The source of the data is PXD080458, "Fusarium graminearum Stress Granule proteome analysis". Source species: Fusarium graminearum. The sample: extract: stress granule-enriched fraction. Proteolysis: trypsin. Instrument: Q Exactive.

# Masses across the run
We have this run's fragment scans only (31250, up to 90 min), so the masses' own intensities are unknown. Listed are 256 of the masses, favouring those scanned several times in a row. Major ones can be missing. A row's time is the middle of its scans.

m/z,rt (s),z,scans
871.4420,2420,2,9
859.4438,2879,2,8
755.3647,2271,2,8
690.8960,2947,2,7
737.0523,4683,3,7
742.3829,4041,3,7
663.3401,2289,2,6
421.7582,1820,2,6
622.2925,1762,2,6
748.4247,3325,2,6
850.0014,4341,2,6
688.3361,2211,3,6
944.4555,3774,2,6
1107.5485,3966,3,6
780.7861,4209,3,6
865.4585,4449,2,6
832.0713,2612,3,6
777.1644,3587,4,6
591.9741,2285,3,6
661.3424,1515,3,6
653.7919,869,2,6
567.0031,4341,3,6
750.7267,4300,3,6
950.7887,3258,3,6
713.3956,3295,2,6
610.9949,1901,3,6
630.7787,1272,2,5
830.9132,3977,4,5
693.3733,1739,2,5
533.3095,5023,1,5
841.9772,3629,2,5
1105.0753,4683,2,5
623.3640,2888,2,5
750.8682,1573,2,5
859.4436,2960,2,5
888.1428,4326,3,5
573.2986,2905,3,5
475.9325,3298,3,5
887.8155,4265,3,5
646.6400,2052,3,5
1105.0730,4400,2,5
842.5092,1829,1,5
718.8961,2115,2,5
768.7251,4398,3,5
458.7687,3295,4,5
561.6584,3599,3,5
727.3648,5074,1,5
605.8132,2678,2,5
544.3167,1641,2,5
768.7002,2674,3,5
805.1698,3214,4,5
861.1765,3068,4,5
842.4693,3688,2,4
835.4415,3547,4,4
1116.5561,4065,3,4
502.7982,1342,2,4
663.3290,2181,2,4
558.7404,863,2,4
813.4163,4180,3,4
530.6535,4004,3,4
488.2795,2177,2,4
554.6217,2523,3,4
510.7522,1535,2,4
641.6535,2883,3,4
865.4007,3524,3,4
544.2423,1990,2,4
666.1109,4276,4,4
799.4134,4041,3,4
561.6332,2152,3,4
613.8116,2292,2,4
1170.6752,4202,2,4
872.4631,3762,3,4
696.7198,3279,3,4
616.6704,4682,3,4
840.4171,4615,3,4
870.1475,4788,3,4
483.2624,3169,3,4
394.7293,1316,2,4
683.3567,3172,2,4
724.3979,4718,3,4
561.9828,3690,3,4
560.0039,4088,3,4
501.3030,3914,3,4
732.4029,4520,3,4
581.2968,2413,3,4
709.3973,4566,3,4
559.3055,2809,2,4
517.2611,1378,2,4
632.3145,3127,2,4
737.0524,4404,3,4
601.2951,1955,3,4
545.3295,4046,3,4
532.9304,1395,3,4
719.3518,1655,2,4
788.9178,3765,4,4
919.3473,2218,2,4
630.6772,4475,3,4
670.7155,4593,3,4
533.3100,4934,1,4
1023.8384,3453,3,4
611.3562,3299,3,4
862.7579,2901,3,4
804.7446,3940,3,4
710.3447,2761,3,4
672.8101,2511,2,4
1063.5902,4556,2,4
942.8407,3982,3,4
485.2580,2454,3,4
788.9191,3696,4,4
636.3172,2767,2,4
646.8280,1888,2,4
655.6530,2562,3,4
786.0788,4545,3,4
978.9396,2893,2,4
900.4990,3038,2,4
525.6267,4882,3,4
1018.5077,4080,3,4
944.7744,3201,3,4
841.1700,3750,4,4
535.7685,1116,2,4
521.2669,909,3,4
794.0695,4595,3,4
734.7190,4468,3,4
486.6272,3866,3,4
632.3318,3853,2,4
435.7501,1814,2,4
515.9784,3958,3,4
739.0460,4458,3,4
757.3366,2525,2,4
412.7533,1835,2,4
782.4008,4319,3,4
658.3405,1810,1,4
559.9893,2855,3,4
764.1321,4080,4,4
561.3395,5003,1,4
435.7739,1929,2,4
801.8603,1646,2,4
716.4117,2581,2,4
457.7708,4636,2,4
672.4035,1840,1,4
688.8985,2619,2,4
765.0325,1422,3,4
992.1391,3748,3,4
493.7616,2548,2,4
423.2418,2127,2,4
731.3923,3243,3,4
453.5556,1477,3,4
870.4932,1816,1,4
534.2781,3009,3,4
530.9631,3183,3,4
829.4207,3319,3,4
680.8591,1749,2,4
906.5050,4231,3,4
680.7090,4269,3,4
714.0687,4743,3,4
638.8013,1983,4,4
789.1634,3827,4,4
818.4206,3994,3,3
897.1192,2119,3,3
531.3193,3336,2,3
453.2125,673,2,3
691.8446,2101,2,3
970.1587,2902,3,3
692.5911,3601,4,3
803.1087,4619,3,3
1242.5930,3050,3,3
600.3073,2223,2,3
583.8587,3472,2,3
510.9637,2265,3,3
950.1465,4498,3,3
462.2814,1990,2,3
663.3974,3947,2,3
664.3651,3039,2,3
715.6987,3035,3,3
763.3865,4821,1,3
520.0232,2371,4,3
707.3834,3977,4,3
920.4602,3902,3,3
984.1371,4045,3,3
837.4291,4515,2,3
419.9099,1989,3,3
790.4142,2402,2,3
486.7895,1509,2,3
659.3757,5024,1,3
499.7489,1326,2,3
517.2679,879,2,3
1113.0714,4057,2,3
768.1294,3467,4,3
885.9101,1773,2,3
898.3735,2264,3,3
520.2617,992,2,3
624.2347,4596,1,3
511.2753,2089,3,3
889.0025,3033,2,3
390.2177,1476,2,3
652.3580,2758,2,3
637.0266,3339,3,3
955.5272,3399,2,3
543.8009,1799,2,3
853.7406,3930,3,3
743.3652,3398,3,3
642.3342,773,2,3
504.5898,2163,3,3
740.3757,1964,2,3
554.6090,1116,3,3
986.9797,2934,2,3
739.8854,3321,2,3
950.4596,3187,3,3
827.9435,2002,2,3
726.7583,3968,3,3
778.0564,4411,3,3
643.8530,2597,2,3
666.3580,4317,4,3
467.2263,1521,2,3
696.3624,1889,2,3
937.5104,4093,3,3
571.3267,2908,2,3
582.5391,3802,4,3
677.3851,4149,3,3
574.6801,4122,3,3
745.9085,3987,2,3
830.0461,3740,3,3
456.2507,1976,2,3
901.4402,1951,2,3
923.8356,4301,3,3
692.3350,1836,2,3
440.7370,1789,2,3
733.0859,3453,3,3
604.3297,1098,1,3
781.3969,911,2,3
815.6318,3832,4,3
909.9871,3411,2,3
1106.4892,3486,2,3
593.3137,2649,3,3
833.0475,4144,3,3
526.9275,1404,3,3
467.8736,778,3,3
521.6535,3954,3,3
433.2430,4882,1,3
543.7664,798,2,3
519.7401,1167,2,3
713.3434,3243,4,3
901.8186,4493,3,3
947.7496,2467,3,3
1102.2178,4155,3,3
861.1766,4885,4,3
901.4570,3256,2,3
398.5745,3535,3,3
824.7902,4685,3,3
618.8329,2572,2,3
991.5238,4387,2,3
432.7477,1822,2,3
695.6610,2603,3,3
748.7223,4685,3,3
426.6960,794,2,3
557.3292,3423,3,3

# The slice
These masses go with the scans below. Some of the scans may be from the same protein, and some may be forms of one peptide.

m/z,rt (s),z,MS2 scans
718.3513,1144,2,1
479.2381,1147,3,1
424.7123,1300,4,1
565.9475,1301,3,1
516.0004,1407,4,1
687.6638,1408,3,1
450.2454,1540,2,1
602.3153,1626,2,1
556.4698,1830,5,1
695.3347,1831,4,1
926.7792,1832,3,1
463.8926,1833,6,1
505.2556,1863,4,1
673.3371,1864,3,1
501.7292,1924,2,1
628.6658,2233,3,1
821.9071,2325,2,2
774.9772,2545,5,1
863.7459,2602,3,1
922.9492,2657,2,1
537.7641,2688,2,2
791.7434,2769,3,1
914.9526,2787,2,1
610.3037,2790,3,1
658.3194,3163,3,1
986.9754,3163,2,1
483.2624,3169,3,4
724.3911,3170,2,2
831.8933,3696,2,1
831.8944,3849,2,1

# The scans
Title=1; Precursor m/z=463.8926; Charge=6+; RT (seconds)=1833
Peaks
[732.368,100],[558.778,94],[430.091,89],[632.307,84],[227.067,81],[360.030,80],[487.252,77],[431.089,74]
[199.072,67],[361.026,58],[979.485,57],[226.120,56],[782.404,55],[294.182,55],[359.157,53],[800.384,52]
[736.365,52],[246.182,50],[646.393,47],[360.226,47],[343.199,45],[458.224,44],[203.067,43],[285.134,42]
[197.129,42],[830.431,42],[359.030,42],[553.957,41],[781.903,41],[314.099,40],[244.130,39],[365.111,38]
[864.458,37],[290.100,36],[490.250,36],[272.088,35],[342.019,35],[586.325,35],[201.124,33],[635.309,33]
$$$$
Potential peptides:
1) EDSSDVKDDKPVTVFHDKDNFNVK (90%)
Protein: Uncharacterized protein (FUG_LOCUS431643, A0A2H3FS21, Gibberella zeae)
Peak assignments: 197.13 internal PV, 201.12 internal VT, 203.07 internal DS, 227.07 b2-H2O, 244.13 internal KD, 246.18 y2, 272.09 internal DSS-H2O, 285.13 internal FH, 290.10 internal DSS, 314.10 b3-H2O, 343.20 y3-NH3, 359.16 internal KDD, 360.23 y3, 458.22 internal DVKD, 487.25 internal KDDK, 490.25 y8^2, 553.96 y14^3, 558.78 y9^2, 632.31 y10^2, 732.37 y12^2, 736.37 y6, 781.90 y13^2, 782.40 y13^2 13C, 830.43 y14^2, 864.46 y7, 979.49 y8

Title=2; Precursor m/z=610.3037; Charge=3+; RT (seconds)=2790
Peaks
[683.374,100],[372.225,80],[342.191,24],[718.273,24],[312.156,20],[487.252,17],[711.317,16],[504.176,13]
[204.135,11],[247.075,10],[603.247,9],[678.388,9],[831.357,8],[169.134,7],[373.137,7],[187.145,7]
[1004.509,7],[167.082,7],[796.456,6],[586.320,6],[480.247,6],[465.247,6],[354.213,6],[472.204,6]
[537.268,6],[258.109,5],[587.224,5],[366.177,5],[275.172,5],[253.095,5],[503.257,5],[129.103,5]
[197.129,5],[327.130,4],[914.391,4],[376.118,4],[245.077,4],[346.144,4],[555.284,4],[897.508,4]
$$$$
Potential peptides:
1) MDEQVDLTTIPVDPAGK (99%)
Protein: Uncharacterized protein (FUG_LOCUS431643, A0A2H3FS21, Gibberella zeae)
Peak assignments: 129.10 y1-H2O, 169.13 internal PV-CO, 197.13 internal PV, 204.14 y2, 245.08 internal DE, 247.08 b2, 258.11 internal EQ, 275.17 y3, 312.16 internal PVD, 342.19 y7^2, 354.21 y4-H2O, 372.23 y4, 373.14 internal DEQ, 376.12 b3, 472.20 internal DEQV, 480.25 internal PVDPA, 487.25 y5, 504.18 b4, 537.27 internal PVDPAG, 586.32 y6, 603.25 b5, 683.37 y7, 718.27 b6, 796.46 y8, 831.36 b7, 897.51 y9, 914.39 b8-H2O

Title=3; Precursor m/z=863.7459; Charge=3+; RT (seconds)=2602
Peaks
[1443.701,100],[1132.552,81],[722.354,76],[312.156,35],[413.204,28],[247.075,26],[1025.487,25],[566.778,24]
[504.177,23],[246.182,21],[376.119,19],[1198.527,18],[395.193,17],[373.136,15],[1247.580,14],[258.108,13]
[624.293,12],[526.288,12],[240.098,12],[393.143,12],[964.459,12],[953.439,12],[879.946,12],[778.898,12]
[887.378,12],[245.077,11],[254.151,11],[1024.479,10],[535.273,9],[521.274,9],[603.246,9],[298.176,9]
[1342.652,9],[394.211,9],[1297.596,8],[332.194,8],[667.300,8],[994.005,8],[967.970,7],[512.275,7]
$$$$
Compared with scan 2, the neutral mass is about 760.33 Da heavier. Recurring here: scan 2's b2, b3, b4 and b5. Moved by the same mass, divided by the ion's charge: scan 2's y2 to 964.46 (y9 here), y4 to 1132.55 (y11 here), y5 to 1247.58 (y12 here), y7 to 1443.70 (y14 here), y7^2 to 722.35 (y14^2 here).
Potential peptides:
1) MDEQVDLTTIPVDPAGKEDSSDVK (99%)
Protein: Uncharacterized protein (FUG_LOCUS431643, A0A2H3FS21, Gibberella zeae)
Peak assignments: 240.10 internal EQ-H2O, 245.08 internal DE, 246.18 y2, 247.08 b2, 258.11 internal EQ, 312.16 internal PVD, 373.14 internal DEQ, 376.12 b3, 504.18 b4, 535.27 y5, 566.78 y11^2, 603.25 b5, 624.29 y12^2, 722.35 y14^2, 778.90 y15^2, 879.95 y17^2, 964.46 y9, 994.01 y19^2, 1132.55 y11, 1247.58 y12, 1342.65 b12, 1443.70 y14

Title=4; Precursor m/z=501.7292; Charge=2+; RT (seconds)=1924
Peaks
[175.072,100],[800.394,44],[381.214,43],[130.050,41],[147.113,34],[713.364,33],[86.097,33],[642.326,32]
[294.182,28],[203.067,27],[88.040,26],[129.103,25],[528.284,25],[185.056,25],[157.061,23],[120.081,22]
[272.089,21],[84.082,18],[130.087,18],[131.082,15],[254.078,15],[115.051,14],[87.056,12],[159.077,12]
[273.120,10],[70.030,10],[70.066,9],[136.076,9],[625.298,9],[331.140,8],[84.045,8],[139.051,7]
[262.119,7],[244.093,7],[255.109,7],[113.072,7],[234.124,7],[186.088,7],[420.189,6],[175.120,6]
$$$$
Potential peptides:
1) DSSANFSFK (99%)
Protein: Uncharacterized protein (FUG_LOCUS35006, A0A2H3FJ89, Gibberella zeae)
Peak assignments: 84.08 K-NH3 immonium, 87.06 N immonium, 88.04 a1, 120.08 F immonium, 129.10 y1-H2O, 130.09 y1-NH3, 131.08 internal SA-CO, 147.11 y1, 159.08 internal SA, 175.07 a2, 185.06 b2-H2O, 186.09 internal AN, 203.07 b2, 234.12 internal NF-CO, 255.11 internal SAN-H2O, 262.12 internal NF, 272.09 b3-H2O, 273.12 internal SAN, 294.18 y2, 381.21 y3, 420.19 internal SANF, 528.28 y4, 625.30 y5-NH3, 642.33 y5, 713.36 y6, 800.39 y7

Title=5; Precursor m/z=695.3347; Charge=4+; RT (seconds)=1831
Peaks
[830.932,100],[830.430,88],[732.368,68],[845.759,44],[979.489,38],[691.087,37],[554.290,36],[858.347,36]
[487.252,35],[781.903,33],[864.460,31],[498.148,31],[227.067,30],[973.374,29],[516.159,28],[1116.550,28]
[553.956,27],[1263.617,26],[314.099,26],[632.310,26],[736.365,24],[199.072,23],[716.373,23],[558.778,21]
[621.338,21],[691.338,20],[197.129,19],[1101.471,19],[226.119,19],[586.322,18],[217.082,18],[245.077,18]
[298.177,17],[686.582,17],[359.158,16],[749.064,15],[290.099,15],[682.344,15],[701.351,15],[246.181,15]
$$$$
The same neutral mass as scan 1, at another charge and at about the same time. Recurring here: scan 1's y7, y8, y9^2, y10^2, y12^2, y13^2, y14^2 and y14^3.
Potential peptides:
1) EDSSDVKDDKPVTVFHDKDNFNVK (99%)
Protein: Uncharacterized protein (FUG_LOCUS431643, A0A2H3FS21, Gibberella zeae)
Peak assignments: 197.13 internal PV, 217.08 a2, 227.07 b2-H2O, 245.08 b2, 246.18 y2, 290.10 internal DSS, 298.18 internal PVT, 314.10 b3-H2O, 359.16 internal KDD, 487.25 internal KDDK, 516.16 b5-H2O, 553.96 y14^3, 554.29 y14^3 13C, 558.78 y9^2, 621.34 y5, 632.31 y10^2, 691.09 parent-NH3^4, 691.34 parent-NH3^4 13C, 732.37 y12^2, 736.37 y6, 749.06 y19^3, 781.90 y13^2, 830.43 y14^2, 830.93 y14^2 13C, 858.35 b8-H2O, 864.46 y7, 973.37 b9-H2O, 979.49 y8, 1101.47 b10-H2O, 1116.55 y9, 1263.62 y10

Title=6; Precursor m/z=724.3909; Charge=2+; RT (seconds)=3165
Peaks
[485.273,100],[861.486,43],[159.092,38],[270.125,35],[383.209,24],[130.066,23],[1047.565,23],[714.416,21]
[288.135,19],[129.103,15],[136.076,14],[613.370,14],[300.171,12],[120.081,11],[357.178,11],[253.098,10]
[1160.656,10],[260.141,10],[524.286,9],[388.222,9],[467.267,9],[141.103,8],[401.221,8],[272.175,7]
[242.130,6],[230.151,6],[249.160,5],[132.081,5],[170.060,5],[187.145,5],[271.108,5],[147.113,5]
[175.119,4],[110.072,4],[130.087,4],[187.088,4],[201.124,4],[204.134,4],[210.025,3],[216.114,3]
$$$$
Potential peptides:
1) WTLWFTKPPSGK (99%)
Protein: Uncharacterized protein (FUG_LOCUS431643, A0A2H3FS21, Gibberella zeae)
Peak assignments: 120.08 F immonium, 129.10 y1-H2O, 130.09 y1-NH3, 147.11 y1, 159.09 W immonium, 204.13 y2, 230.15 internal TK, 260.14 a2, 270.13 b2-H2O, 272.18 internal LW-CO, 288.14 b2, 300.17 internal LW, 383.21 b3-H2O, 388.22 y4, 401.22 b3, 467.27 y5-H2O, 485.27 y5, 524.29 y9^2, 613.37 y6, 714.42 y7, 861.49 y8, 1047.57 y9, 1160.66 y10

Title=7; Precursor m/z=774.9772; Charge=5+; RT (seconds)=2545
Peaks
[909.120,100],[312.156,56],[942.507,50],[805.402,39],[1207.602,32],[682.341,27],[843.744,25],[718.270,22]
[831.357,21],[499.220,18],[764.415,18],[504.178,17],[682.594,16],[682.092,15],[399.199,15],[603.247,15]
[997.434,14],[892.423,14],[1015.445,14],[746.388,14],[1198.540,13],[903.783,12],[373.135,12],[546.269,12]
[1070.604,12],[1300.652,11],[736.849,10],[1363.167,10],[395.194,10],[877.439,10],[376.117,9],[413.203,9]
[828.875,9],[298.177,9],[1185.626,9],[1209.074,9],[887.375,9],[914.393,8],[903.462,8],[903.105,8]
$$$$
Against scan 3, the neutral mass is about 1281.63 Da heavier. Recurring here: scan 3's b3, b4 and b5. Shifted by that mass, divided by the ion's charge: that scan's y11^2 to 1207.60 (y22^2 here), y14^2 to 1363.17 (y25^2 here).
Potential peptides:
1) MDEQVDLTTIPVDPAGKEDSSDVKDDKPVTVFHDK (90%)
Protein: Uncharacterized protein (FUG_LOCUS431643, A0A2H3FS21, Gibberella zeae)
Peak assignments: 298.18 internal PVT, 312.16 internal PVD, 373.14 internal DEQ, 376.12 b3, 399.20 y3, 504.18 b4, 546.27 y4, 603.25 b5, 718.27 b6, 746.39 y6, 764.42 y13^2, 805.40 y22^3, 831.36 b7, 843.74 y23^3, 909.12 y25^3, 914.39 b8-H2O, 942.51 y8, 1015.45 b9-H2O, 1070.60 y9, 1185.63 y10, 1207.60 y22^2, 1300.65 y11, 1363.17 y25^2

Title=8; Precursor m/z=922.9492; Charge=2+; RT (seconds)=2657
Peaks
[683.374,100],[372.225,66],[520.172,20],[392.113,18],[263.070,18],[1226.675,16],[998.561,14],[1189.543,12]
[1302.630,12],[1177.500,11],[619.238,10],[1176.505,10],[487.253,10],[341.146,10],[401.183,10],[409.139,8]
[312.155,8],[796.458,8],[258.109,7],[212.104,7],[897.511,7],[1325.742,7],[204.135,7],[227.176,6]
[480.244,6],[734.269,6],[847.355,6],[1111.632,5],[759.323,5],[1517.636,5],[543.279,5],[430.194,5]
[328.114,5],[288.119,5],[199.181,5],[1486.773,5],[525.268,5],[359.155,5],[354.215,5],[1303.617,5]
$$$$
Against scan 2, this peptide measures about 15.99 Da heavier. Recurring here: scan 2's y2, y4, y5, y7, y8 and y9. Shifted by that mass: that scan's b2 to 263.07, b3 to 392.11, b4 to 520.17, b5 to 619.24, b6 to 734.27.
Potential peptides:
1) M[+15.9949]DEQVDLTTIPVDPAGK (99%)
Protein: Uncharacterized protein (FUG_LOCUS431643, A0A2H3FS21, Gibberella zeae)
Peak assignments: 204.14 y2, 258.11 internal EQ, 263.07 b2, 312.16 internal PVD, 328.11 b3-CH4SO, 341.15 internal DPAG, 354.22 y4-H2O, 372.23 y4, 392.11 b3, 480.24 internal PVDPA, 487.25 y5, 520.17 b4, 619.24 b5, 683.37 y7, 734.27 b6, 796.46 y8, 847.36 b7, 897.51 y9, 998.56 y10, 1111.63 y11, 1226.68 y12, 1325.74 y13

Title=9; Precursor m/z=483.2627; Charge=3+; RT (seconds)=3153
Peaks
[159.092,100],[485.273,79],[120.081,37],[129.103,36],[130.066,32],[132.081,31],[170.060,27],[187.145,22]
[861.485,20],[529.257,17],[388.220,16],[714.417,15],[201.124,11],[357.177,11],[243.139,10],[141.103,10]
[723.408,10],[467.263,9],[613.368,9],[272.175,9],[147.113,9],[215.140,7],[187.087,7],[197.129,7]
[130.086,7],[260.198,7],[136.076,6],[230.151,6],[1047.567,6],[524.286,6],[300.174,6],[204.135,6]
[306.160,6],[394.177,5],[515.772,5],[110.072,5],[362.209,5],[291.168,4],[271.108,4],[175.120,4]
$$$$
The same neutral mass as scan 6, in a different charge state and at about the same time. The peaks in common include that scan's y2, y4, y5, y6, y7, y8, y9 and y9^2.
Potential peptides:
1) WTLWFTKPPSGK (99%)
Protein: Uncharacterized protein (FUG_LOCUS431643, A0A2H3FS21, Gibberella zeae)
Peak assignments: 120.08 F immonium, 129.10 y1-H2O, 130.09 y1-NH3, 147.11 y1, 159.09 W immonium, 187.15 internal TL-CO, 197.13 internal TL-H2O, 204.14 y2, 215.14 internal TL, 230.15 internal TK, 243.14 y5^2, 272.18 internal LW-CO, 291.17 y3, 300.17 internal LW, 388.22 y4, 467.26 y5-H2O, 485.27 y5, 515.77 y9-NH3^2, 524.29 y9^2, 613.37 y6, 714.42 y7, 861.49 y8, 1047.57 y9

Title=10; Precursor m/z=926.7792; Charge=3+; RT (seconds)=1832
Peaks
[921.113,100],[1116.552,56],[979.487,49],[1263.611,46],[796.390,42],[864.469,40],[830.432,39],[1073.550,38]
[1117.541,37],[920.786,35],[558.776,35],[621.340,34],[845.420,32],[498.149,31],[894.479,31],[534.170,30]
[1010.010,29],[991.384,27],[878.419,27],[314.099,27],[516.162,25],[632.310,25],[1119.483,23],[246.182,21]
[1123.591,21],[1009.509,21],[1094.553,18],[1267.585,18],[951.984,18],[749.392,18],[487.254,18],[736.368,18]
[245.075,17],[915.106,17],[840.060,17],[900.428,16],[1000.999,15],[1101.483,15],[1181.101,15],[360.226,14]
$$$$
Same neutral mass as scan 1, in a different charge state and at about the same time. The peaks in common include that scan's y2, y3, y6, y7, y8, y9^2, y10^2 and y14^2.
Potential peptides:
1) EDSSDVKDDKPVTVFHDKDNFNVK (99%)
Protein: Uncharacterized protein (FUG_LOCUS431643, A0A2H3FS21, Gibberella zeae)
Peak assignments: 245.08 b2, 246.18 y2, 314.10 b3-H2O, 360.23 y3, 487.25 internal KDDK, 516.16 b5-H2O, 534.17 b5, 558.78 y9^2, 621.34 y5, 632.31 y10^2, 736.37 y6, 830.43 y14^2, 845.42 y22^3, 864.47 y7, 894.48 y15^2, 900.43 b16^2, 920.79 parent-H2O^3, 921.11 parent-NH3^3, 951.98 y16^2, 979.49 y8, 991.38 b9, 1001.00 y17-NH3^2, 1009.51 y17^2, 1010.01 y17^2 13C, 1073.55 y18^2, 1101.48 b10-H2O, 1116.55 y9, 1119.48 b10, 1263.61 y10

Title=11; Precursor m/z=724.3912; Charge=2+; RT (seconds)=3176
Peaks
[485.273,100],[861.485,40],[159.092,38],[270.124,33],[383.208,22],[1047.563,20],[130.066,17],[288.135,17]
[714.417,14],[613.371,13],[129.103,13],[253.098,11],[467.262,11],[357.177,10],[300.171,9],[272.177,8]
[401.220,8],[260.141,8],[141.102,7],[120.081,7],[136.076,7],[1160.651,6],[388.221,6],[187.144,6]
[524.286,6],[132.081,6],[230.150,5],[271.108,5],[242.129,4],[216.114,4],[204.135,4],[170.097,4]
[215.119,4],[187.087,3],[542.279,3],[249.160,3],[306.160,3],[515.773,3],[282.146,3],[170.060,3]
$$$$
The same precursor as scan 6 and at about the same time. Shared peaks include that scan's y4, y5, y6, y7, y8, y9, y9^2 and y10.
Potential peptides:
1) WTLWFTKPPSGK (99%)
Protein: Uncharacterized protein (FUG_LOCUS431643, A0A2H3FS21, Gibberella zeae)
Peak assignments: 120.08 F immonium, 129.10 y1-H2O, 159.09 W immonium, 204.14 y2, 230.15 internal TK, 260.14 a2, 270.12 b2-H2O, 272.18 internal LW-CO, 282.15 internal PPS, 288.14 b2, 300.17 internal LW, 383.21 b3-H2O, 388.22 y4, 401.22 b3, 467.26 y5-H2O, 485.27 y5, 515.77 y9-NH3^2, 524.29 y9^2, 613.37 y6, 714.42 y7, 861.49 y8, 1047.56 y9, 1160.65 y10

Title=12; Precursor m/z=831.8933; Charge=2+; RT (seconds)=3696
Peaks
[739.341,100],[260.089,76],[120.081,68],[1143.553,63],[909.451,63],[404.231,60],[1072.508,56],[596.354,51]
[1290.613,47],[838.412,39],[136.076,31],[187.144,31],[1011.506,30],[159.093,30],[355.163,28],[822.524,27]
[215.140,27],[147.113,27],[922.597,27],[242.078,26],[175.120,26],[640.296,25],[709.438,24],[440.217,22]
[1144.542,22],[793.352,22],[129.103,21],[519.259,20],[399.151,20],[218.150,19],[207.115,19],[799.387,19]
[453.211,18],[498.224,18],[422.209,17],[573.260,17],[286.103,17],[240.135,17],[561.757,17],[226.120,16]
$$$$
Potential peptides:
1) N[+0.9840]GSIFAYAVGYDWAK (90%)
Protein: Uncharacterized protein (FUG_LOCUS35006, A0A2H3FJ89, Gibberella zeae)
Peak assignments: 120.08 F immonium, 129.10 y1-H2O, 136.08 Y immonium, 147.11 y1, 159.09 W immonium, 218.15 y2, 242.08 b3-H2O, 260.09 b3, 355.16 b4-H2O, 404.23 y3, 453.21 internal FAYA, 519.26 y4, 573.26 b6-H2O, 739.34 y6, 838.41 y7, 909.45 y8, 1072.51 y9, 1143.55 y10, 1144.54 b11, 1290.61 y11

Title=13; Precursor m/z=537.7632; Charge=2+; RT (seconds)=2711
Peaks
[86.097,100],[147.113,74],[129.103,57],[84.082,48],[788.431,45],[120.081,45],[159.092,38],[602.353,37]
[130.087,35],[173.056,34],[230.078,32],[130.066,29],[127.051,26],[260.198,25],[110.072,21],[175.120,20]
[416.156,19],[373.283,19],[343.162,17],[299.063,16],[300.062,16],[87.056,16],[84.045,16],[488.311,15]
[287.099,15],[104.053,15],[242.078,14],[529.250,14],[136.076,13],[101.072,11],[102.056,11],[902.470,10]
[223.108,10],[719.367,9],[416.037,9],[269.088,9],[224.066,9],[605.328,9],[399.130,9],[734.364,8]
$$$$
Potential peptides:
1) GDNWNDLLK (99%)
Protein: Uncharacterized protein (FUG_LOCUS431643, A0A2H3FS21, Gibberella zeae)
Peak assignments: 84.08 K-NH3 immonium, 86.10 L/I immonium, 87.06 N immonium, 129.10 y1-H2O, 130.09 y1-NH3, 147.11 y1, 159.09 W immonium, 173.06 b2, 230.08 internal DN, 260.20 y2, 269.09 b3-H2O, 287.10 b3, 343.16 internal NDL, 373.28 y3, 416.16 internal DNW, 488.31 y4, 529.25 parent-NH3^2, 602.35 y5, 788.43 y6, 902.47 y7

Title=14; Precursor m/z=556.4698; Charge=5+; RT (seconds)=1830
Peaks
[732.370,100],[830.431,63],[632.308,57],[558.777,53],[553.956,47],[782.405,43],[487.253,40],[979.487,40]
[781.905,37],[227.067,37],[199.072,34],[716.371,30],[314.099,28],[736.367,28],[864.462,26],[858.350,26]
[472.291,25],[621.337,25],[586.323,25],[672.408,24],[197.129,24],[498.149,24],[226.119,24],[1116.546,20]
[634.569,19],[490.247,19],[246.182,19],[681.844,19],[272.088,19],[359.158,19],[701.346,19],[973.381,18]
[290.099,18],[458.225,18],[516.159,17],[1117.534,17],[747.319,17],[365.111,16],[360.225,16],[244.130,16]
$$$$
The same neutral mass as scan 1, in a different charge state and at about the same time. The peaks in common include that scan's y8, y8^2, y9^2, y10^2, y12^2, y13^2, y14^2 and y14^3.
Potential peptides:
1) EDSSDVKDDKPVTVFHDKDNFNVK (99%)
Protein: Uncharacterized protein (FUG_LOCUS431643, A0A2H3FS21, Gibberella zeae)
Peak assignments: 197.13 internal PV, 227.07 b2-H2O, 244.13 internal KD, 246.18 y2, 272.09 internal DSS-H2O, 290.10 internal DSS, 314.10 b3-H2O, 359.16 internal KDD, 360.23 y3, 458.23 internal DVKD, 487.25 internal KDDK, 490.25 y8^2, 516.16 b5-H2O, 553.96 y14^3, 558.78 y9^2, 621.34 y5, 632.31 y10^2, 681.84 y11^2, 732.37 y12^2, 736.37 y6, 781.91 y13^2, 782.41 y13^2 13C, 830.43 y14^2, 858.35 b8-H2O, 864.46 y7, 973.38 b9-H2O, 979.49 y8, 1116.55 y9

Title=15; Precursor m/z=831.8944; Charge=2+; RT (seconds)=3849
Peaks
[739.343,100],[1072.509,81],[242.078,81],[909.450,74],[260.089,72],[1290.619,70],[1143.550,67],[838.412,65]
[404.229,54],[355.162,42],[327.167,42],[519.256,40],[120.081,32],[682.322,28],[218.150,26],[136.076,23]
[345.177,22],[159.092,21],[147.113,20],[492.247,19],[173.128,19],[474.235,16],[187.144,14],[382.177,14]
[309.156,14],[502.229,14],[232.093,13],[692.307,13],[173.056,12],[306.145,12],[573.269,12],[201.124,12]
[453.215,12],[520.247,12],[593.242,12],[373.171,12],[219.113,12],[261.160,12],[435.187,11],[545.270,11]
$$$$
Same precursor as scan 12, but 3 min later. Shared peaks include scan 12's y3, y4, y6, y7, y8, y9, y10 and y11.
Potential peptides:
1) N[+0.9840]GSIFAYAVGYDWAK (99%)
Protein: Uncharacterized protein (FUG_LOCUS35006, A0A2H3FJ89, Gibberella zeae)
Peak assignments: 120.08 F immonium, 136.08 Y immonium, 147.11 y1, 159.09 W immonium, 173.06 b2, 201.12 y2-NH3, 218.15 y2, 219.11 internal FA, 232.09 a3, 242.08 b3-H2O, 260.09 b3, 261.16 internal IF, 306.15 internal AYA, 345.18 a4, 355.16 b4-H2O, 373.17 b4, 382.18 internal FAY, 404.23 y3, 435.19 internal VGYD, 453.22 internal FAYA, 502.23 b5-H2O, 519.26 y4, 573.27 b6-H2O, 682.32 y5, 739.34 y6, 838.41 y7, 909.45 y8, 1072.51 y9, 1143.55 y10, 1290.62 y11

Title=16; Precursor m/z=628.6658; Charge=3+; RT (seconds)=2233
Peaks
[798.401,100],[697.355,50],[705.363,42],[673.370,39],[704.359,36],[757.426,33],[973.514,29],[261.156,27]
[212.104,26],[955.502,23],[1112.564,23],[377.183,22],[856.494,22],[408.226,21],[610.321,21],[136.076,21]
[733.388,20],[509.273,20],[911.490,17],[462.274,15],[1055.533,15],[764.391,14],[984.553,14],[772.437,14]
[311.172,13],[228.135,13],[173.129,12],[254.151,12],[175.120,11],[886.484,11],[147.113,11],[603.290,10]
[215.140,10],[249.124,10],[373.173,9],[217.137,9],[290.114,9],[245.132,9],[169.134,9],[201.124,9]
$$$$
Potential peptides:
1) LKGYPNVGGSITSTTFNK (99%)
Protein: Uncharacterized protein (FUG_LOCUS35006, A0A2H3FJ89, Gibberella zeae)
Peak assignments: 136.08 Y immonium, 147.11 y1, 173.13 internal SI-CO, 201.12 internal SI, 212.10 internal PN, 215.14 internal IT, 249.12 internal TF, 261.16 y2, 311.17 internal PNV, 408.23 y3, 462.27 b4, 509.27 y4, 610.32 y5, 673.37 b6, 697.36 y6, 772.44 b7, 798.40 y7, 886.48 b9, 911.49 y8, 955.50 b10-H2O, 973.51 b10, 1055.53 y10, 1112.56 y11

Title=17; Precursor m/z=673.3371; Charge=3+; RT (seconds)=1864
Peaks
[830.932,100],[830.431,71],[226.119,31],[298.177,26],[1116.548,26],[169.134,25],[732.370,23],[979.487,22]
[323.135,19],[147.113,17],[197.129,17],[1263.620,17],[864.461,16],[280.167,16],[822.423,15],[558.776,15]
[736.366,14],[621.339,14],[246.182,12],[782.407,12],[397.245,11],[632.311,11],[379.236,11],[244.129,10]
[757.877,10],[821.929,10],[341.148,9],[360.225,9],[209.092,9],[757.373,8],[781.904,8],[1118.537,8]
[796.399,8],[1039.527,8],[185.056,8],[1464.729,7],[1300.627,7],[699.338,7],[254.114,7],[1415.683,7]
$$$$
Against scan 5, this peptide measures about 760.32 Da lighter. The peaks in common include that scan's y8, y9, y9^2, y10, y10^2, y12^2, y13^2 and y14^2.
Potential peptides:
1) DDKPVTVFHDKDNFNVK (99%)
Protein: Uncharacterized protein (FUG_LOCUS431643, A0A2H3FS21, Gibberella zeae)
Peak assignments: 147.11 y1, 169.13 internal PV-CO, 197.13 internal PV, 244.13 internal DK, 246.18 y2, 280.17 internal PVT-H2O, 298.18 internal PVT, 341.15 b3-H2O, 360.23 y3, 397.25 internal PVTV, 558.78 y9^2, 621.34 y5, 632.31 y10^2, 699.34 b12^2, 732.37 y12^2, 736.37 y6, 781.90 y13^2, 782.41 y13^2 13C, 830.43 y14^2, 830.93 y14^2 13C, 864.46 y7, 979.49 y8, 1039.53 b9, 1116.55 y9, 1263.62 y10

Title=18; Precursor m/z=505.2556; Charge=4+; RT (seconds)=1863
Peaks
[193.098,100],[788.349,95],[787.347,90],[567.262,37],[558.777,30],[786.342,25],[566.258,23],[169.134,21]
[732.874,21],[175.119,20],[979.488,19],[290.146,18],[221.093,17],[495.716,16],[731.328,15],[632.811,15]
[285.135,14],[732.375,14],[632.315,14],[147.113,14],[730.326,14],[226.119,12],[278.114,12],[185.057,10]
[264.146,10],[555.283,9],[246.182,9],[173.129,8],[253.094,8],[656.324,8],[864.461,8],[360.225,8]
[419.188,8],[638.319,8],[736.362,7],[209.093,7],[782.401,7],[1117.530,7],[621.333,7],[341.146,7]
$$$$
Same neutral mass as scan 17, in a different charge state and at about the same time. The peaks in common include scan 17's y3, y5, y6, y7, y8, y9^2, y10^2 and y12^2.
Potential peptides:
1) DDKPVTVFHDKDNFNVK (99%)
Protein: Uncharacterized protein (FUG_LOCUS431643, A0A2H3FS21, Gibberella zeae)
Peak assignments: 147.11 y1, 246.18 y2, 341.15 b3-H2O, 360.23 y3, 555.28 b5, 558.78 y9^2, 621.33 y5, 632.32 y10^2, 632.81 y10^2 13C, 638.32 b6-H2O, 656.32 b6, 732.38 y12^2, 732.87 y12^2 13C, 736.36 y6, 864.46 y7, 979.49 y8
Probable second peptide in the scan: GYGYFEDR (2+), giving 175.12 y1, 221.09 b2, 278.11 b3, 290.15 y2, 419.19 y3, 566.26 y4, 786.34 y6

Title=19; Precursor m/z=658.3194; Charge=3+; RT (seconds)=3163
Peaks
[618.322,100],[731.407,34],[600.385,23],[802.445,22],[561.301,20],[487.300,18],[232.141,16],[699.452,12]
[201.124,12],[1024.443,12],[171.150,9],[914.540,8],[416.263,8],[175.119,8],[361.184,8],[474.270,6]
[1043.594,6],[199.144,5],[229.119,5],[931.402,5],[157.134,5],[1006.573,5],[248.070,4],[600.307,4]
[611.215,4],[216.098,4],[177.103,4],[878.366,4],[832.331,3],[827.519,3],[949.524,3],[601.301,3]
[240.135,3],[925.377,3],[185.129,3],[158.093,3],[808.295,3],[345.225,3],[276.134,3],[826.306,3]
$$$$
Potential peptides:
1) VVSC[+57.0215]FTDSAGFAIGSIEGR (99%)
Protein: Uncharacterized protein (FUG_LOCUS35006, A0A2H3FJ89, Gibberella zeae)
Peak assignments: 157.13 internal AI-CO, 158.09 y1-NH3, 171.15 a2, 175.12 y1, 185.13 internal AI, 199.14 b2, 201.12 internal SI, 216.10 internal SAG, 232.14 y2, 248.07 internal SC[+57.0215], 276.13 internal AGF, 361.18 y3, 474.27 y4, 561.30 y5, 600.31 y6-H2O, 601.30 y6-NH3, 618.32 y6, 731.41 y7, 802.45 y8, 878.37 b8-H2O, 1024.44 b10

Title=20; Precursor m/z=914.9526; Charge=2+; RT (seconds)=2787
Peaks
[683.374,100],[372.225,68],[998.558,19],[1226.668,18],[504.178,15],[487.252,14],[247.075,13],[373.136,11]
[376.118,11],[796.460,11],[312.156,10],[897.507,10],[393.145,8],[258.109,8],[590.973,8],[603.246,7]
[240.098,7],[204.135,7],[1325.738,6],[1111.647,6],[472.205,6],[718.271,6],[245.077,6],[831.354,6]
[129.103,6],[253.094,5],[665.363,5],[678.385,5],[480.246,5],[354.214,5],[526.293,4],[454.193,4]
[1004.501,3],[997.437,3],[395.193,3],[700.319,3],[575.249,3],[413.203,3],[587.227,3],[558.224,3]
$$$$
The same neutral mass as scan 2, in a different charge state and at about the same time. Shared peaks include scan 2's b6, b7, y2, y4, y5, y7, y8 and y9.
Potential peptides:
1) MDEQVDLTTIPVDPAGK (99%)
Protein: Uncharacterized protein (FUG_LOCUS431643, A0A2H3FS21, Gibberella zeae)
Peak assignments: 129.10 y1-H2O, 204.14 y2, 240.10 internal EQ-H2O, 245.08 internal DE, 247.08 b2, 258.11 internal EQ, 312.16 internal PVD, 354.21 y4-H2O, 372.23 y4, 373.14 internal DEQ, 376.12 b3, 472.21 internal DEQV, 480.25 internal PVDPA, 487.25 y5, 504.18 b4, 575.25 a5, 603.25 b5, 665.36 y7-H2O, 683.37 y7, 718.27 b6, 796.46 y8, 831.35 b7, 897.51 y9, 998.56 y10, 1111.65 y11, 1226.67 y12, 1325.74 y13

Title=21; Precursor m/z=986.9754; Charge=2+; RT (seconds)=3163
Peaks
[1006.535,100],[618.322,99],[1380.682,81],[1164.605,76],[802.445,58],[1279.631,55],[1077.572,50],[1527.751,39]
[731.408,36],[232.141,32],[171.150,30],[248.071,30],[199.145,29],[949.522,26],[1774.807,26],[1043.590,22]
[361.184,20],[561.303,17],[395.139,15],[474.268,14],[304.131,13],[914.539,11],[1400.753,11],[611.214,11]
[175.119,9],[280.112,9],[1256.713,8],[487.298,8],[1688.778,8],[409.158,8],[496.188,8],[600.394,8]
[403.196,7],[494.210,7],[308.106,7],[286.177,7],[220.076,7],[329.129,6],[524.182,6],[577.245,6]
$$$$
The same neutral mass as scan 19, in a different charge state and at about the same time. Shared peaks include scan 19's y1, y2, y3, y4, y5, y6, y7 and y8.
Potential peptides:
1) VVSC[+57.0215]FTDSAGFAIGSIEGR (99%)
Protein: Uncharacterized protein (FUG_LOCUS35006, A0A2H3FJ89, Gibberella zeae)
Peak assignments: 171.15 a2, 175.12 y1, 199.15 b2, 220.08 internal SC[+57.0215]-CO, 232.14 y2, 248.07 internal SC[+57.0215], 280.11 internal C[+57.0215]F-CO, 286.18 b3, 308.11 internal C[+57.0215]F, 361.18 y3, 395.14 internal SC[+57.0215]F, 409.16 internal C[+57.0215]FT, 474.27 y4, 494.21 internal VSC[+57.0215]F, 496.19 internal SC[+57.0215]FT, 524.18 internal C[+57.0215]FTD, 561.30 y5, 618.32 y6, 731.41 y7, 802.45 y8, 949.52 y9, 1006.54 y10, 1077.57 y11, 1164.61 y12, 1279.63 y13, 1380.68 y14, 1527.75 y15, 1774.81 y17

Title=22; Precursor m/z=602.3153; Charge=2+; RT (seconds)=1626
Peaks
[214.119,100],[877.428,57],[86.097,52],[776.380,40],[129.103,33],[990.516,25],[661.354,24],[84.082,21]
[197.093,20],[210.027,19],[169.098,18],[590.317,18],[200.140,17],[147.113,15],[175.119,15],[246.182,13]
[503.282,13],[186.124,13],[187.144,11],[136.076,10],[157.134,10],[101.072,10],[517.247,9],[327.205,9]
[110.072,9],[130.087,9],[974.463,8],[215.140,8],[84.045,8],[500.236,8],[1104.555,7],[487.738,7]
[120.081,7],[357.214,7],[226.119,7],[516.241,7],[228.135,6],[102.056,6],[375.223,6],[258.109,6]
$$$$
Potential peptides:
1) VNLTDASGAEVK (99%)
Protein: Uncharacterized protein (FUG_LOCUS407378, A0A2H3HB55, Gibberella zeae)
Peak assignments: 84.05 E-H2O immonium, 84.08 K-NH3 immonium, 86.10 L/I immonium, 102.06 E immonium, 129.10 y1-H2O, 130.09 y1-NH3, 147.11 y1, 186.12 a2, 187.14 internal LT-CO, 197.09 b2-NH3, 200.14 internal NL-CO, 214.12 b2, 215.14 internal LT, 228.14 internal NL, 246.18 y2, 258.11 internal GAE, 327.21 b3, 357.21 y3-H2O, 375.22 y3, 503.28 y5, 590.32 y6, 661.35 y7, 776.38 y8, 877.43 y9, 990.52 y10, 1104.56 y11

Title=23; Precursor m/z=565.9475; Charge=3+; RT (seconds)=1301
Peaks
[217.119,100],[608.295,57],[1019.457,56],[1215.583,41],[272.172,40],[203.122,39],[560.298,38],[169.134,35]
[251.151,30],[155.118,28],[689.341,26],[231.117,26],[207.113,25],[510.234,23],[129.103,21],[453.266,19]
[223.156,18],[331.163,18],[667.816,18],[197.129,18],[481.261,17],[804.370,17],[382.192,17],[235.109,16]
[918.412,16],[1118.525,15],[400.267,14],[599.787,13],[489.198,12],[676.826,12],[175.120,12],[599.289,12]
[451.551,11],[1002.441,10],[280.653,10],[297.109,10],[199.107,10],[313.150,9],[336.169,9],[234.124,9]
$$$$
Potential peptides:
1) VMLHPVTNDEC[+57.0215]KPR (99%)
Protein: Uncharacterized protein (FUG_LOCUS35006, A0A2H3FJ89, Gibberella zeae)
Peak assignments: 169.13 internal PV-CO, 175.12 y1, 197.13 internal PV, 203.12 a2, 223.16 internal LH-CO, 231.12 b2, 251.15 internal LH, 272.17 y2, 280.65 y4^2, 336.17 y5-H2O^2, 382.19 internal MLH, 400.27 y3, 451.55 y11^3, 453.27 a4, 481.26 b4, 510.23 y8^2, 560.30 y4, 599.29 y10-H2O^2, 599.79 y10-NH3^2, 608.30 y10^2, 667.82 y11-H2O^2, 676.83 y11^2, 689.34 y5, 804.37 y6, 918.41 y7, 1002.44 y8-NH3, 1019.46 y8, 1118.53 y9, 1215.58 y10

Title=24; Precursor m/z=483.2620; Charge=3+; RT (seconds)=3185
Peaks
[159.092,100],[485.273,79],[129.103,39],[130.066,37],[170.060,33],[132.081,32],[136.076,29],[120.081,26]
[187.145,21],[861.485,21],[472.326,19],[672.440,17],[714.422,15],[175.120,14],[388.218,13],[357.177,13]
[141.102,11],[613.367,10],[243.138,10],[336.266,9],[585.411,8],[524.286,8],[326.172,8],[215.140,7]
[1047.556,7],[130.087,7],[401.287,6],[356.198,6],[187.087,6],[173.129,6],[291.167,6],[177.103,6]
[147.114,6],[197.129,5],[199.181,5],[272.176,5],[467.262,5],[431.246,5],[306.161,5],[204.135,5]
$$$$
The same precursor as scan 9. Recurring here: that scan's y4, y5, y5^2, y6, y7, y8, y9 and y9^2.
Potential peptides:
1) WTLWFTKPPSGK (99%)
Protein: Uncharacterized protein (FUG_LOCUS431643, A0A2H3FS21, Gibberella zeae)
Peak assignments: 120.08 F immonium, 129.10 y1-H2O, 130.09 y1-NH3, 147.11 y1, 159.09 W immonium, 187.15 internal TL-CO, 197.13 internal TL-H2O, 204.14 y2, 215.14 internal TL, 243.14 y5^2, 291.17 y3, 388.22 y4, 431.25 y8^2, 467.26 y5-H2O, 485.27 y5, 524.29 y9^2, 613.37 y6, 714.42 y7, 861.49 y8, 1047.56 y9

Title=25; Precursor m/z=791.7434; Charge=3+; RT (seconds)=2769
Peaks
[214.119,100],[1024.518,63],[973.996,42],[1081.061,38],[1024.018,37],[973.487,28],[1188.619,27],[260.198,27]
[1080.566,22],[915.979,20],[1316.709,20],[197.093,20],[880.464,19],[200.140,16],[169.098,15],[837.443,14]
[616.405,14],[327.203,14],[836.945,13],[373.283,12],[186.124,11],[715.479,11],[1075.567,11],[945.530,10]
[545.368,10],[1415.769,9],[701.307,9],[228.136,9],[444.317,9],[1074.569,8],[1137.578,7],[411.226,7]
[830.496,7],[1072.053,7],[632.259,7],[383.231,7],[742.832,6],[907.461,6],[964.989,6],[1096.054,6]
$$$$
Relative to scan 22, the neutral mass is about 1169.59 Da heavier. Recurring here: that scan's b2 and b3. Shifted by that mass: scan 22's y1 to 1316.71 (y12 here), y2 to 1415.77 (y13 here).
Potential peptides:
1) VNLTDASGAEVKNEDDVATAILK (99%)
Protein: Uncharacterized protein (FUG_LOCUS407378, A0A2H3HB55, Gibberella zeae)
Peak assignments: 186.12 a2, 197.09 b2-NH3, 200.14 internal NL-CO, 214.12 b2, 228.14 internal NL, 260.20 y2, 327.20 b3, 373.28 y3, 411.23 b4-NH3, 444.32 y4, 545.37 y5, 616.41 y6, 715.48 y7, 830.50 y8, 836.95 y16^2, 837.44 y16^2 13C, 880.46 y17^2, 907.46 y18-NH3^2, 915.98 y18^2, 945.53 y9, 964.99 y19-NH3^2, 973.49 y19^2, 974.00 y19^2 13C, 1024.02 y20^2, 1024.52 y20^2 13C, 1072.05 y21-NH3^2, 1074.57 y10, 1075.57 y10 13C, 1080.57 y21^2, 1081.06 y21^2 13C, 1137.58 y22^2, 1188.62 y11, 1316.71 y12, 1415.77 y13

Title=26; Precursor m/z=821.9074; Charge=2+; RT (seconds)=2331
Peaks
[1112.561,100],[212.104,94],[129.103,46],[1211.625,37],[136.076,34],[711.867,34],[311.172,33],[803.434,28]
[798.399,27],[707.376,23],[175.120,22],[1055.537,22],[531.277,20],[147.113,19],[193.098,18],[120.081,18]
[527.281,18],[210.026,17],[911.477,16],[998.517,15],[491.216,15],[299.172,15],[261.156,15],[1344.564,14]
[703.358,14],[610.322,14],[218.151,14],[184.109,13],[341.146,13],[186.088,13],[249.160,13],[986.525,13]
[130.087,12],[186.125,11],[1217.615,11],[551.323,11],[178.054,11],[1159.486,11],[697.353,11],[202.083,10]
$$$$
Compared with scan 16, the neutral mass is about 241.18 Da lighter. The peaks in common include scan 16's y1, y2, y5, y6, y7, y8, y10 and y11.
Potential peptides:
1) GYPNVGGSITSTTFNK (99%)
Protein: Uncharacterized protein (FUG_LOCUS35006, A0A2H3FJ89, Gibberella zeae)
Peak assignments: 120.08 F immonium, 129.10 y1-H2O, 130.09 y1-NH3, 136.08 Y immonium, 147.11 y1, 184.11 internal PN-CO, 193.10 a2, 202.08 internal GGS, 212.10 internal PN, 261.16 y2, 311.17 internal PNV, 610.32 y5, 697.35 y6, 703.36 y14-NH3^2, 711.87 y14^2, 798.40 y7, 911.48 y8, 998.52 y9, 1055.54 y10, 1112.56 y11, 1211.63 y12

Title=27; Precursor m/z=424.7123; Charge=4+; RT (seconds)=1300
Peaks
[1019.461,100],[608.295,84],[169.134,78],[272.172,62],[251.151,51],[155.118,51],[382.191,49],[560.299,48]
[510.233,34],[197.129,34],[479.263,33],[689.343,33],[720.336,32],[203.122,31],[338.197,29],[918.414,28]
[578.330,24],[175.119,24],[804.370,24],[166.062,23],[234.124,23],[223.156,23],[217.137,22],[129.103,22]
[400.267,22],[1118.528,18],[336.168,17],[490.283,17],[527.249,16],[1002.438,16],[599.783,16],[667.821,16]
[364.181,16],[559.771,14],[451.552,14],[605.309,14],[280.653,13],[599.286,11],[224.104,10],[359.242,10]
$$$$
Same neutral mass as scan 23, at another charge and at about the same time. The peaks in common include that scan's y5, y6, y7, y8, y8^2, y9, y10^2 and y11^3.
Potential peptides:
1) VMLHPVTNDEC[+57.0215]KPR (99%)
Protein: Uncharacterized protein (FUG_LOCUS35006, A0A2H3FJ89, Gibberella zeae)
Peak assignments: 169.13 internal PV-CO, 175.12 y1, 197.13 internal PV, 203.12 a2, 223.16 internal LH-CO, 251.15 internal LH, 272.17 y2, 280.65 y4^2, 336.17 y5-H2O^2, 382.19 internal MLH, 400.27 y3, 451.55 y11^3, 510.23 y8^2, 527.25 internal PVTND, 559.77 y9^2, 560.30 y4, 599.29 y10-H2O^2, 599.78 y10-NH3^2, 608.30 y10^2, 667.82 y11-H2O^2, 689.34 y5, 804.37 y6, 918.41 y7, 1002.44 y8-NH3, 1019.46 y8, 1118.53 y9

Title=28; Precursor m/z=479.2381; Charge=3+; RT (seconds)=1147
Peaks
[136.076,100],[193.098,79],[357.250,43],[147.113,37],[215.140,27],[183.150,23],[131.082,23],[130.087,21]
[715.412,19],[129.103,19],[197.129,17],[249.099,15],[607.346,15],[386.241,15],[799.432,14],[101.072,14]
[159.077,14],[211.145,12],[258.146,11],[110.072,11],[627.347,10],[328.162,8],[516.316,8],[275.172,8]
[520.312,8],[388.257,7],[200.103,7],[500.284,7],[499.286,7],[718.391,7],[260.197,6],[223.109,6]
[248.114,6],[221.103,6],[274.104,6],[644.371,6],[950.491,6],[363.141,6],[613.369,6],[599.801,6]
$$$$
Potential peptides:
1) GYQHNTQSYPIK (99%)
Protein: Uncharacterized protein (FUG_LOCUS35006, A0A2H3FJ89, Gibberella zeae)
Peak assignments: 101.07 Q immonium, 110.07 H immonium, 129.10 y1-H2O, 130.09 y1-NH3, 136.08 Y immonium, 147.11 y1, 183.15 internal PI-CO, 193.10 a2, 211.15 internal PI, 260.20 y2, 357.25 y3, 520.31 y4, 599.80 y10-NH3^2, 607.35 y5, 950.49 y8
Probable second peptide in the scan: ELAQQIQK (2+), giving 275.17 y2, 388.26 y3, 516.32 y4, 644.37 y5, 715.41 y6

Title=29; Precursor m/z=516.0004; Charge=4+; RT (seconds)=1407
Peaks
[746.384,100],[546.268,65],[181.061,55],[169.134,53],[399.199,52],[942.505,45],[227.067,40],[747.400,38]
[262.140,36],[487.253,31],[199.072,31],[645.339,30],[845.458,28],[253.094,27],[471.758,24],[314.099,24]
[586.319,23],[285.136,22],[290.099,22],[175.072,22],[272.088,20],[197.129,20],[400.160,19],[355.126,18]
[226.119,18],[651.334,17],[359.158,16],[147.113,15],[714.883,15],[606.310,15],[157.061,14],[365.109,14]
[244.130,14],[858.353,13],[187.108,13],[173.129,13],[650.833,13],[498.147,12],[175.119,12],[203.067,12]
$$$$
Relative to scan 1, the neutral mass is about 717.34 Da lighter. Moved by the same mass, divided by the ion's charge: that scan's y7 to 147.11 (y1 here), y8 to 262.14 (y2 here), y14^2 to 471.76 (y8^2 here).
Potential peptides:
1) EDSSDVKDDKPVTVFHDK (99%)
Protein: Uncharacterized protein (FUG_LOCUS431643, A0A2H3FS21, Gibberella zeae)
Peak assignments: 147.11 y1, 157.06 internal SS-H2O, 169.13 internal PV-CO, 175.07 internal SS, 197.13 internal PV, 203.07 internal DS, 227.07 b2-H2O, 244.13 y2-H2O, 253.09 internal HD, 262.14 y2, 272.09 internal DSS-H2O, 285.14 internal FH, 290.10 internal DSS, 314.10 b3-H2O, 359.16 internal KDD, 399.20 y3, 400.16 internal FHD, 471.76 y8^2, 487.25 internal KDDK, 546.27 y4, 606.31 y16^3, 645.34 y5, 650.83 y11^2, 651.33 y11^2 13C, 714.88 y12^2, 746.38 y6, 845.46 y7, 858.35 b8-H2O, 942.51 y8

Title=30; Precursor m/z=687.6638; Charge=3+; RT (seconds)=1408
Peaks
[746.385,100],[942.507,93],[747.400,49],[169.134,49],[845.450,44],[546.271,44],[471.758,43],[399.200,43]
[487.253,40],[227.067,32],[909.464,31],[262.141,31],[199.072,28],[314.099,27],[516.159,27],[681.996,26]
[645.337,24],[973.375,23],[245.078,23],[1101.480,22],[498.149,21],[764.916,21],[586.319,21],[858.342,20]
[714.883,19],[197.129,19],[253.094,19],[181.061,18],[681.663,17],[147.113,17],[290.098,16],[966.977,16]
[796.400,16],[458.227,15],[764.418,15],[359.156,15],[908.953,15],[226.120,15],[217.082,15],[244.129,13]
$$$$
The same neutral mass as scan 29, in a different charge state and at about the same time. Shared peaks include that scan's y3, y4, y5, y6, y7, y8, y8^2 and y12^2.
Potential peptides:
1) EDSSDVKDDKPVTVFHDK (99%)
Protein: Uncharacterized protein (FUG_LOCUS431643, A0A2H3FS21, Gibberella zeae)
Peak assignments: 147.11 y1, 169.13 internal PV-CO, 197.13 internal PV, 217.08 a2, 227.07 b2-H2O, 244.13 y2-H2O, 245.08 b2, 253.09 internal HD, 262.14 y2, 290.10 internal DSS, 314.10 b3-H2O, 359.16 internal KDD, 399.20 y3, 458.23 internal DVKD, 471.76 y8^2, 487.25 internal KDDK, 516.16 b5-H2O, 546.27 y4, 645.34 y5, 681.66 parent-H2O^3, 682.00 parent-NH3^3, 714.88 y12^2, 746.39 y6, 764.42 y13^2, 764.92 y13^2 13C, 845.45 y7, 858.34 b8-H2O, 908.95 y16^2, 942.51 y8, 973.38 b9-H2O, 1101.48 b10-H2O

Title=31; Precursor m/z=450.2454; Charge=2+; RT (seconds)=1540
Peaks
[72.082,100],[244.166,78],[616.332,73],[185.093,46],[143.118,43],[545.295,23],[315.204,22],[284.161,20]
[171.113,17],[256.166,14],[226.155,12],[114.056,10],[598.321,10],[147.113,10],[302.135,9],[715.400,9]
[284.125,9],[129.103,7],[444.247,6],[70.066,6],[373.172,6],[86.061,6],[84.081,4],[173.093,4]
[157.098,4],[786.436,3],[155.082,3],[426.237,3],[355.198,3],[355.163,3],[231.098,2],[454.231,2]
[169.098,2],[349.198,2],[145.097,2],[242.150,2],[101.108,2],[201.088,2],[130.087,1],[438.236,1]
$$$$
Potential peptides:
1) [+42.0106]-AAVATEAPK (99%)
Protein: Uncharacterized protein (FUG_LOCUS431643, A0A2H3FS21, Gibberella zeae)
Peak assignments: 70.07 P immonium, 72.08 V immonium, 84.08 K-NH3 immonium, 86.06 a1, 101.11 K immonium, 114.06 b1, 129.10 y1-H2O, 130.09 y1-NH3, 143.12 internal AV-CO, 145.10 internal AT-CO, 147.11 y1, 155.08 internal AT-H2O, 157.10 a2, 169.10 internal AP, 171.11 internal AV, 173.09 internal AT, 185.09 b2, 201.09 internal EA, 226.16 y2-H2O, 231.10 internal TE, 242.15 internal AVA, 244.17 y2, 256.17 a3, 284.13 internal ATE-H2O, 284.16 b3, 302.14 internal ATE, 315.20 y3, 349.20 y7-H2O^2, 355.20 b4, 373.17 internal ATEA, 426.24 y4-H2O, 438.24 b5-H2O, 444.25 y4, 545.30 y5, 598.32 y6-H2O, 616.33 y6, 715.40 y7, 786.44 y8

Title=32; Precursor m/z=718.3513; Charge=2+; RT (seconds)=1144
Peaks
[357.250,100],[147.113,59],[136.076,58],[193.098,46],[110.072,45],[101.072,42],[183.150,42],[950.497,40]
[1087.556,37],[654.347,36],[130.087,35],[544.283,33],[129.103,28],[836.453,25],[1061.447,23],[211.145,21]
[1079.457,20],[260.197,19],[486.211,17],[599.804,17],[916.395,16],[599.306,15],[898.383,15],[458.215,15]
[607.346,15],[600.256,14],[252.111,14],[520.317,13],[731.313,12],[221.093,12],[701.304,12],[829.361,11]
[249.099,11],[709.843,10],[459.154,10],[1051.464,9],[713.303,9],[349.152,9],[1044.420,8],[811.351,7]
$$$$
Same neutral mass as scan 28, at another charge and at about the same time. The peaks in common include that scan's y1, y2, y3, y4, y5 and y8.
Potential peptides:
1) GYQHNTQSYPIK (99%)
Protein: Uncharacterized protein (FUG_LOCUS35006, A0A2H3FJ89, Gibberella zeae)
Peak assignments: 101.07 Q immonium, 110.07 H immonium, 129.10 y1-H2O, 130.09 y1-NH3, 136.08 Y immonium, 147.11 y1, 183.15 internal PI-CO, 193.10 a2, 211.15 internal PI, 221.09 b2, 252.11 internal HN, 260.20 y2, 349.15 b3, 357.25 y3, 458.22 a4, 486.21 b4, 520.32 y4, 544.28 y9^2, 599.31 y10-H2O^2, 599.80 y10-H2O^2 13C, 600.26 b5, 607.35 y5, 701.30 b6, 709.84 parent-NH3^2, 811.35 b7-H2O, 829.36 b7, 836.45 y7, 898.38 b8-H2O, 916.40 b8, 950.50 y8, 1051.46 a9, 1061.45 b9-H2O, 1079.46 b9, 1087.56 y9

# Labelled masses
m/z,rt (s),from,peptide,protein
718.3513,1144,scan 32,GYQHNTQSYPIK,Uncharacterized protein (A0A2H3FJ89)
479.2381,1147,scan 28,GYQHNTQSYPIK,Uncharacterized protein (A0A2H3FJ89)
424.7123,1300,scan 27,VMLHPVTNDEC[+57.0215]KPR,Uncharacterized protein (A0A2H3FJ89)
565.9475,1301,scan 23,VMLHPVTNDEC[+57.0215]KPR,Uncharacterized protein (A0A2H3FJ89)
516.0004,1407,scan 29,EDSSDVKDDKPVTVFHDK,Uncharacterized protein (A0A2H3FS21)
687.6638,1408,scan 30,EDSSDVKDDKPVTVFHDK,Uncharacterized protein (A0A2H3FS21)
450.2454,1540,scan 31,[+42.0106]-AAVATEAPK,Uncharacterized protein (A0A2H3FS21)
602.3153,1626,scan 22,VNLTDASGAEVK,Uncharacterized protein (A0A2H3HB55)
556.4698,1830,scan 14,EDSSDVKDDKPVTVFHDKDNFNVK,Uncharacterized protein (A0A2H3FS21)
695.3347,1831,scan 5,EDSSDVKDDKPVTVFHDKDNFNVK,Uncharacterized protein (A0A2H3FS21)
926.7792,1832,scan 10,EDSSDVKDDKPVTVFHDKDNFNVK,Uncharacterized protein (A0A2H3FS21)
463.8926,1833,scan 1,EDSSDVKDDKPVTVFHDKDNFNVK,Uncharacterized protein (A0A2H3FS21)
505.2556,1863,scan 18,DDKPVTVFHDKDNFNVK,Uncharacterized protein (A0A2H3FS21)
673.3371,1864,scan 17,DDKPVTVFHDKDNFNVK,Uncharacterized protein (A0A2H3FS21)
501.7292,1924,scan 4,DSSANFSFK,Uncharacterized protein (A0A2H3FJ89)
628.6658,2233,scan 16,LKGYPNVGGSITSTTFNK,Uncharacterized protein (A0A2H3FJ89)
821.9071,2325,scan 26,GYPNVGGSITSTTFNK,Uncharacterized protein (A0A2H3FJ89)
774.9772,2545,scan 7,MDEQVDLTTIPVDPAGKEDSSDVKDDKPVTVFHDK,Uncharacterized protein (A0A2H3FS21)
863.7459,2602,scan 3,MDEQVDLTTIPVDPAGKEDSSDVK,Uncharacterized protein (A0A2H3FS21)
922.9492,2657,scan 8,M[+15.9949]DEQVDLTTIPVDPAGK,Uncharacterized protein (A0A2H3FS21)
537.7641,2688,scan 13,GDNWNDLLK,Uncharacterized protein (A0A2H3FS21)
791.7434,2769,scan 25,VNLTDASGAEVKNEDDVATAILK,Uncharacterized protein (A0A2H3HB55)
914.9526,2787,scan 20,MDEQVDLTTIPVDPAGK,Uncharacterized protein (A0A2H3FS21)
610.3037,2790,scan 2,MDEQVDLTTIPVDPAGK,Uncharacterized protein (A0A2H3FS21)
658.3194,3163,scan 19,VVSC[+57.0215]FTDSAGFAIGSIEGR,Uncharacterized protein (A0A2H3FJ89)
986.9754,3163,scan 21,VVSC[+57.0215]FTDSAGFAIGSIEGR,Uncharacterized protein (A0A2H3FJ89)
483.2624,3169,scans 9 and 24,WTLWFTKPPSGK,Uncharacterized protein (A0A2H3FS21)
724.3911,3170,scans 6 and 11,WTLWFTKPPSGK,Uncharacterized protein (A0A2H3FS21)
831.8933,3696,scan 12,N[+0.9840]GSIFAYAVGYDWAK,Uncharacterized protein (A0A2H3FJ89)
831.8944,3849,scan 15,N[+0.9840]GSIFAYAVGYDWAK,Uncharacterized protein (A0A2H3FJ89)

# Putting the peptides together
- Scans 1, 2, 3, 5, 6, 7, 8, 9, 10, 11, 13, 14, 17, 18, 20, 24, 29, 30 and 31: 9 peptides of Uncharacterized protein (FUG_LOCUS431643, A0A2H3FS21, Gibberella zeae). These scans cover residues 2-51 and 58-78 of its 255 residues.
- Scans 4, 12, 15, 16, 19, 21, 23, 26, 27, 28 and 32: 7 peptides of Uncharacterized protein (FUG_LOCUS35006, A0A2H3FJ89, Gibberella zeae). These scans cover residues 208-226, 236-244 and 292-350 of its 356 residues.
- Scans 22 and 25: 2 peptides of Uncharacterized protein (FUG_LOCUS407378, A0A2H3HB55, Gibberella zeae). These scans cover residues 14-36 of its 821 residues.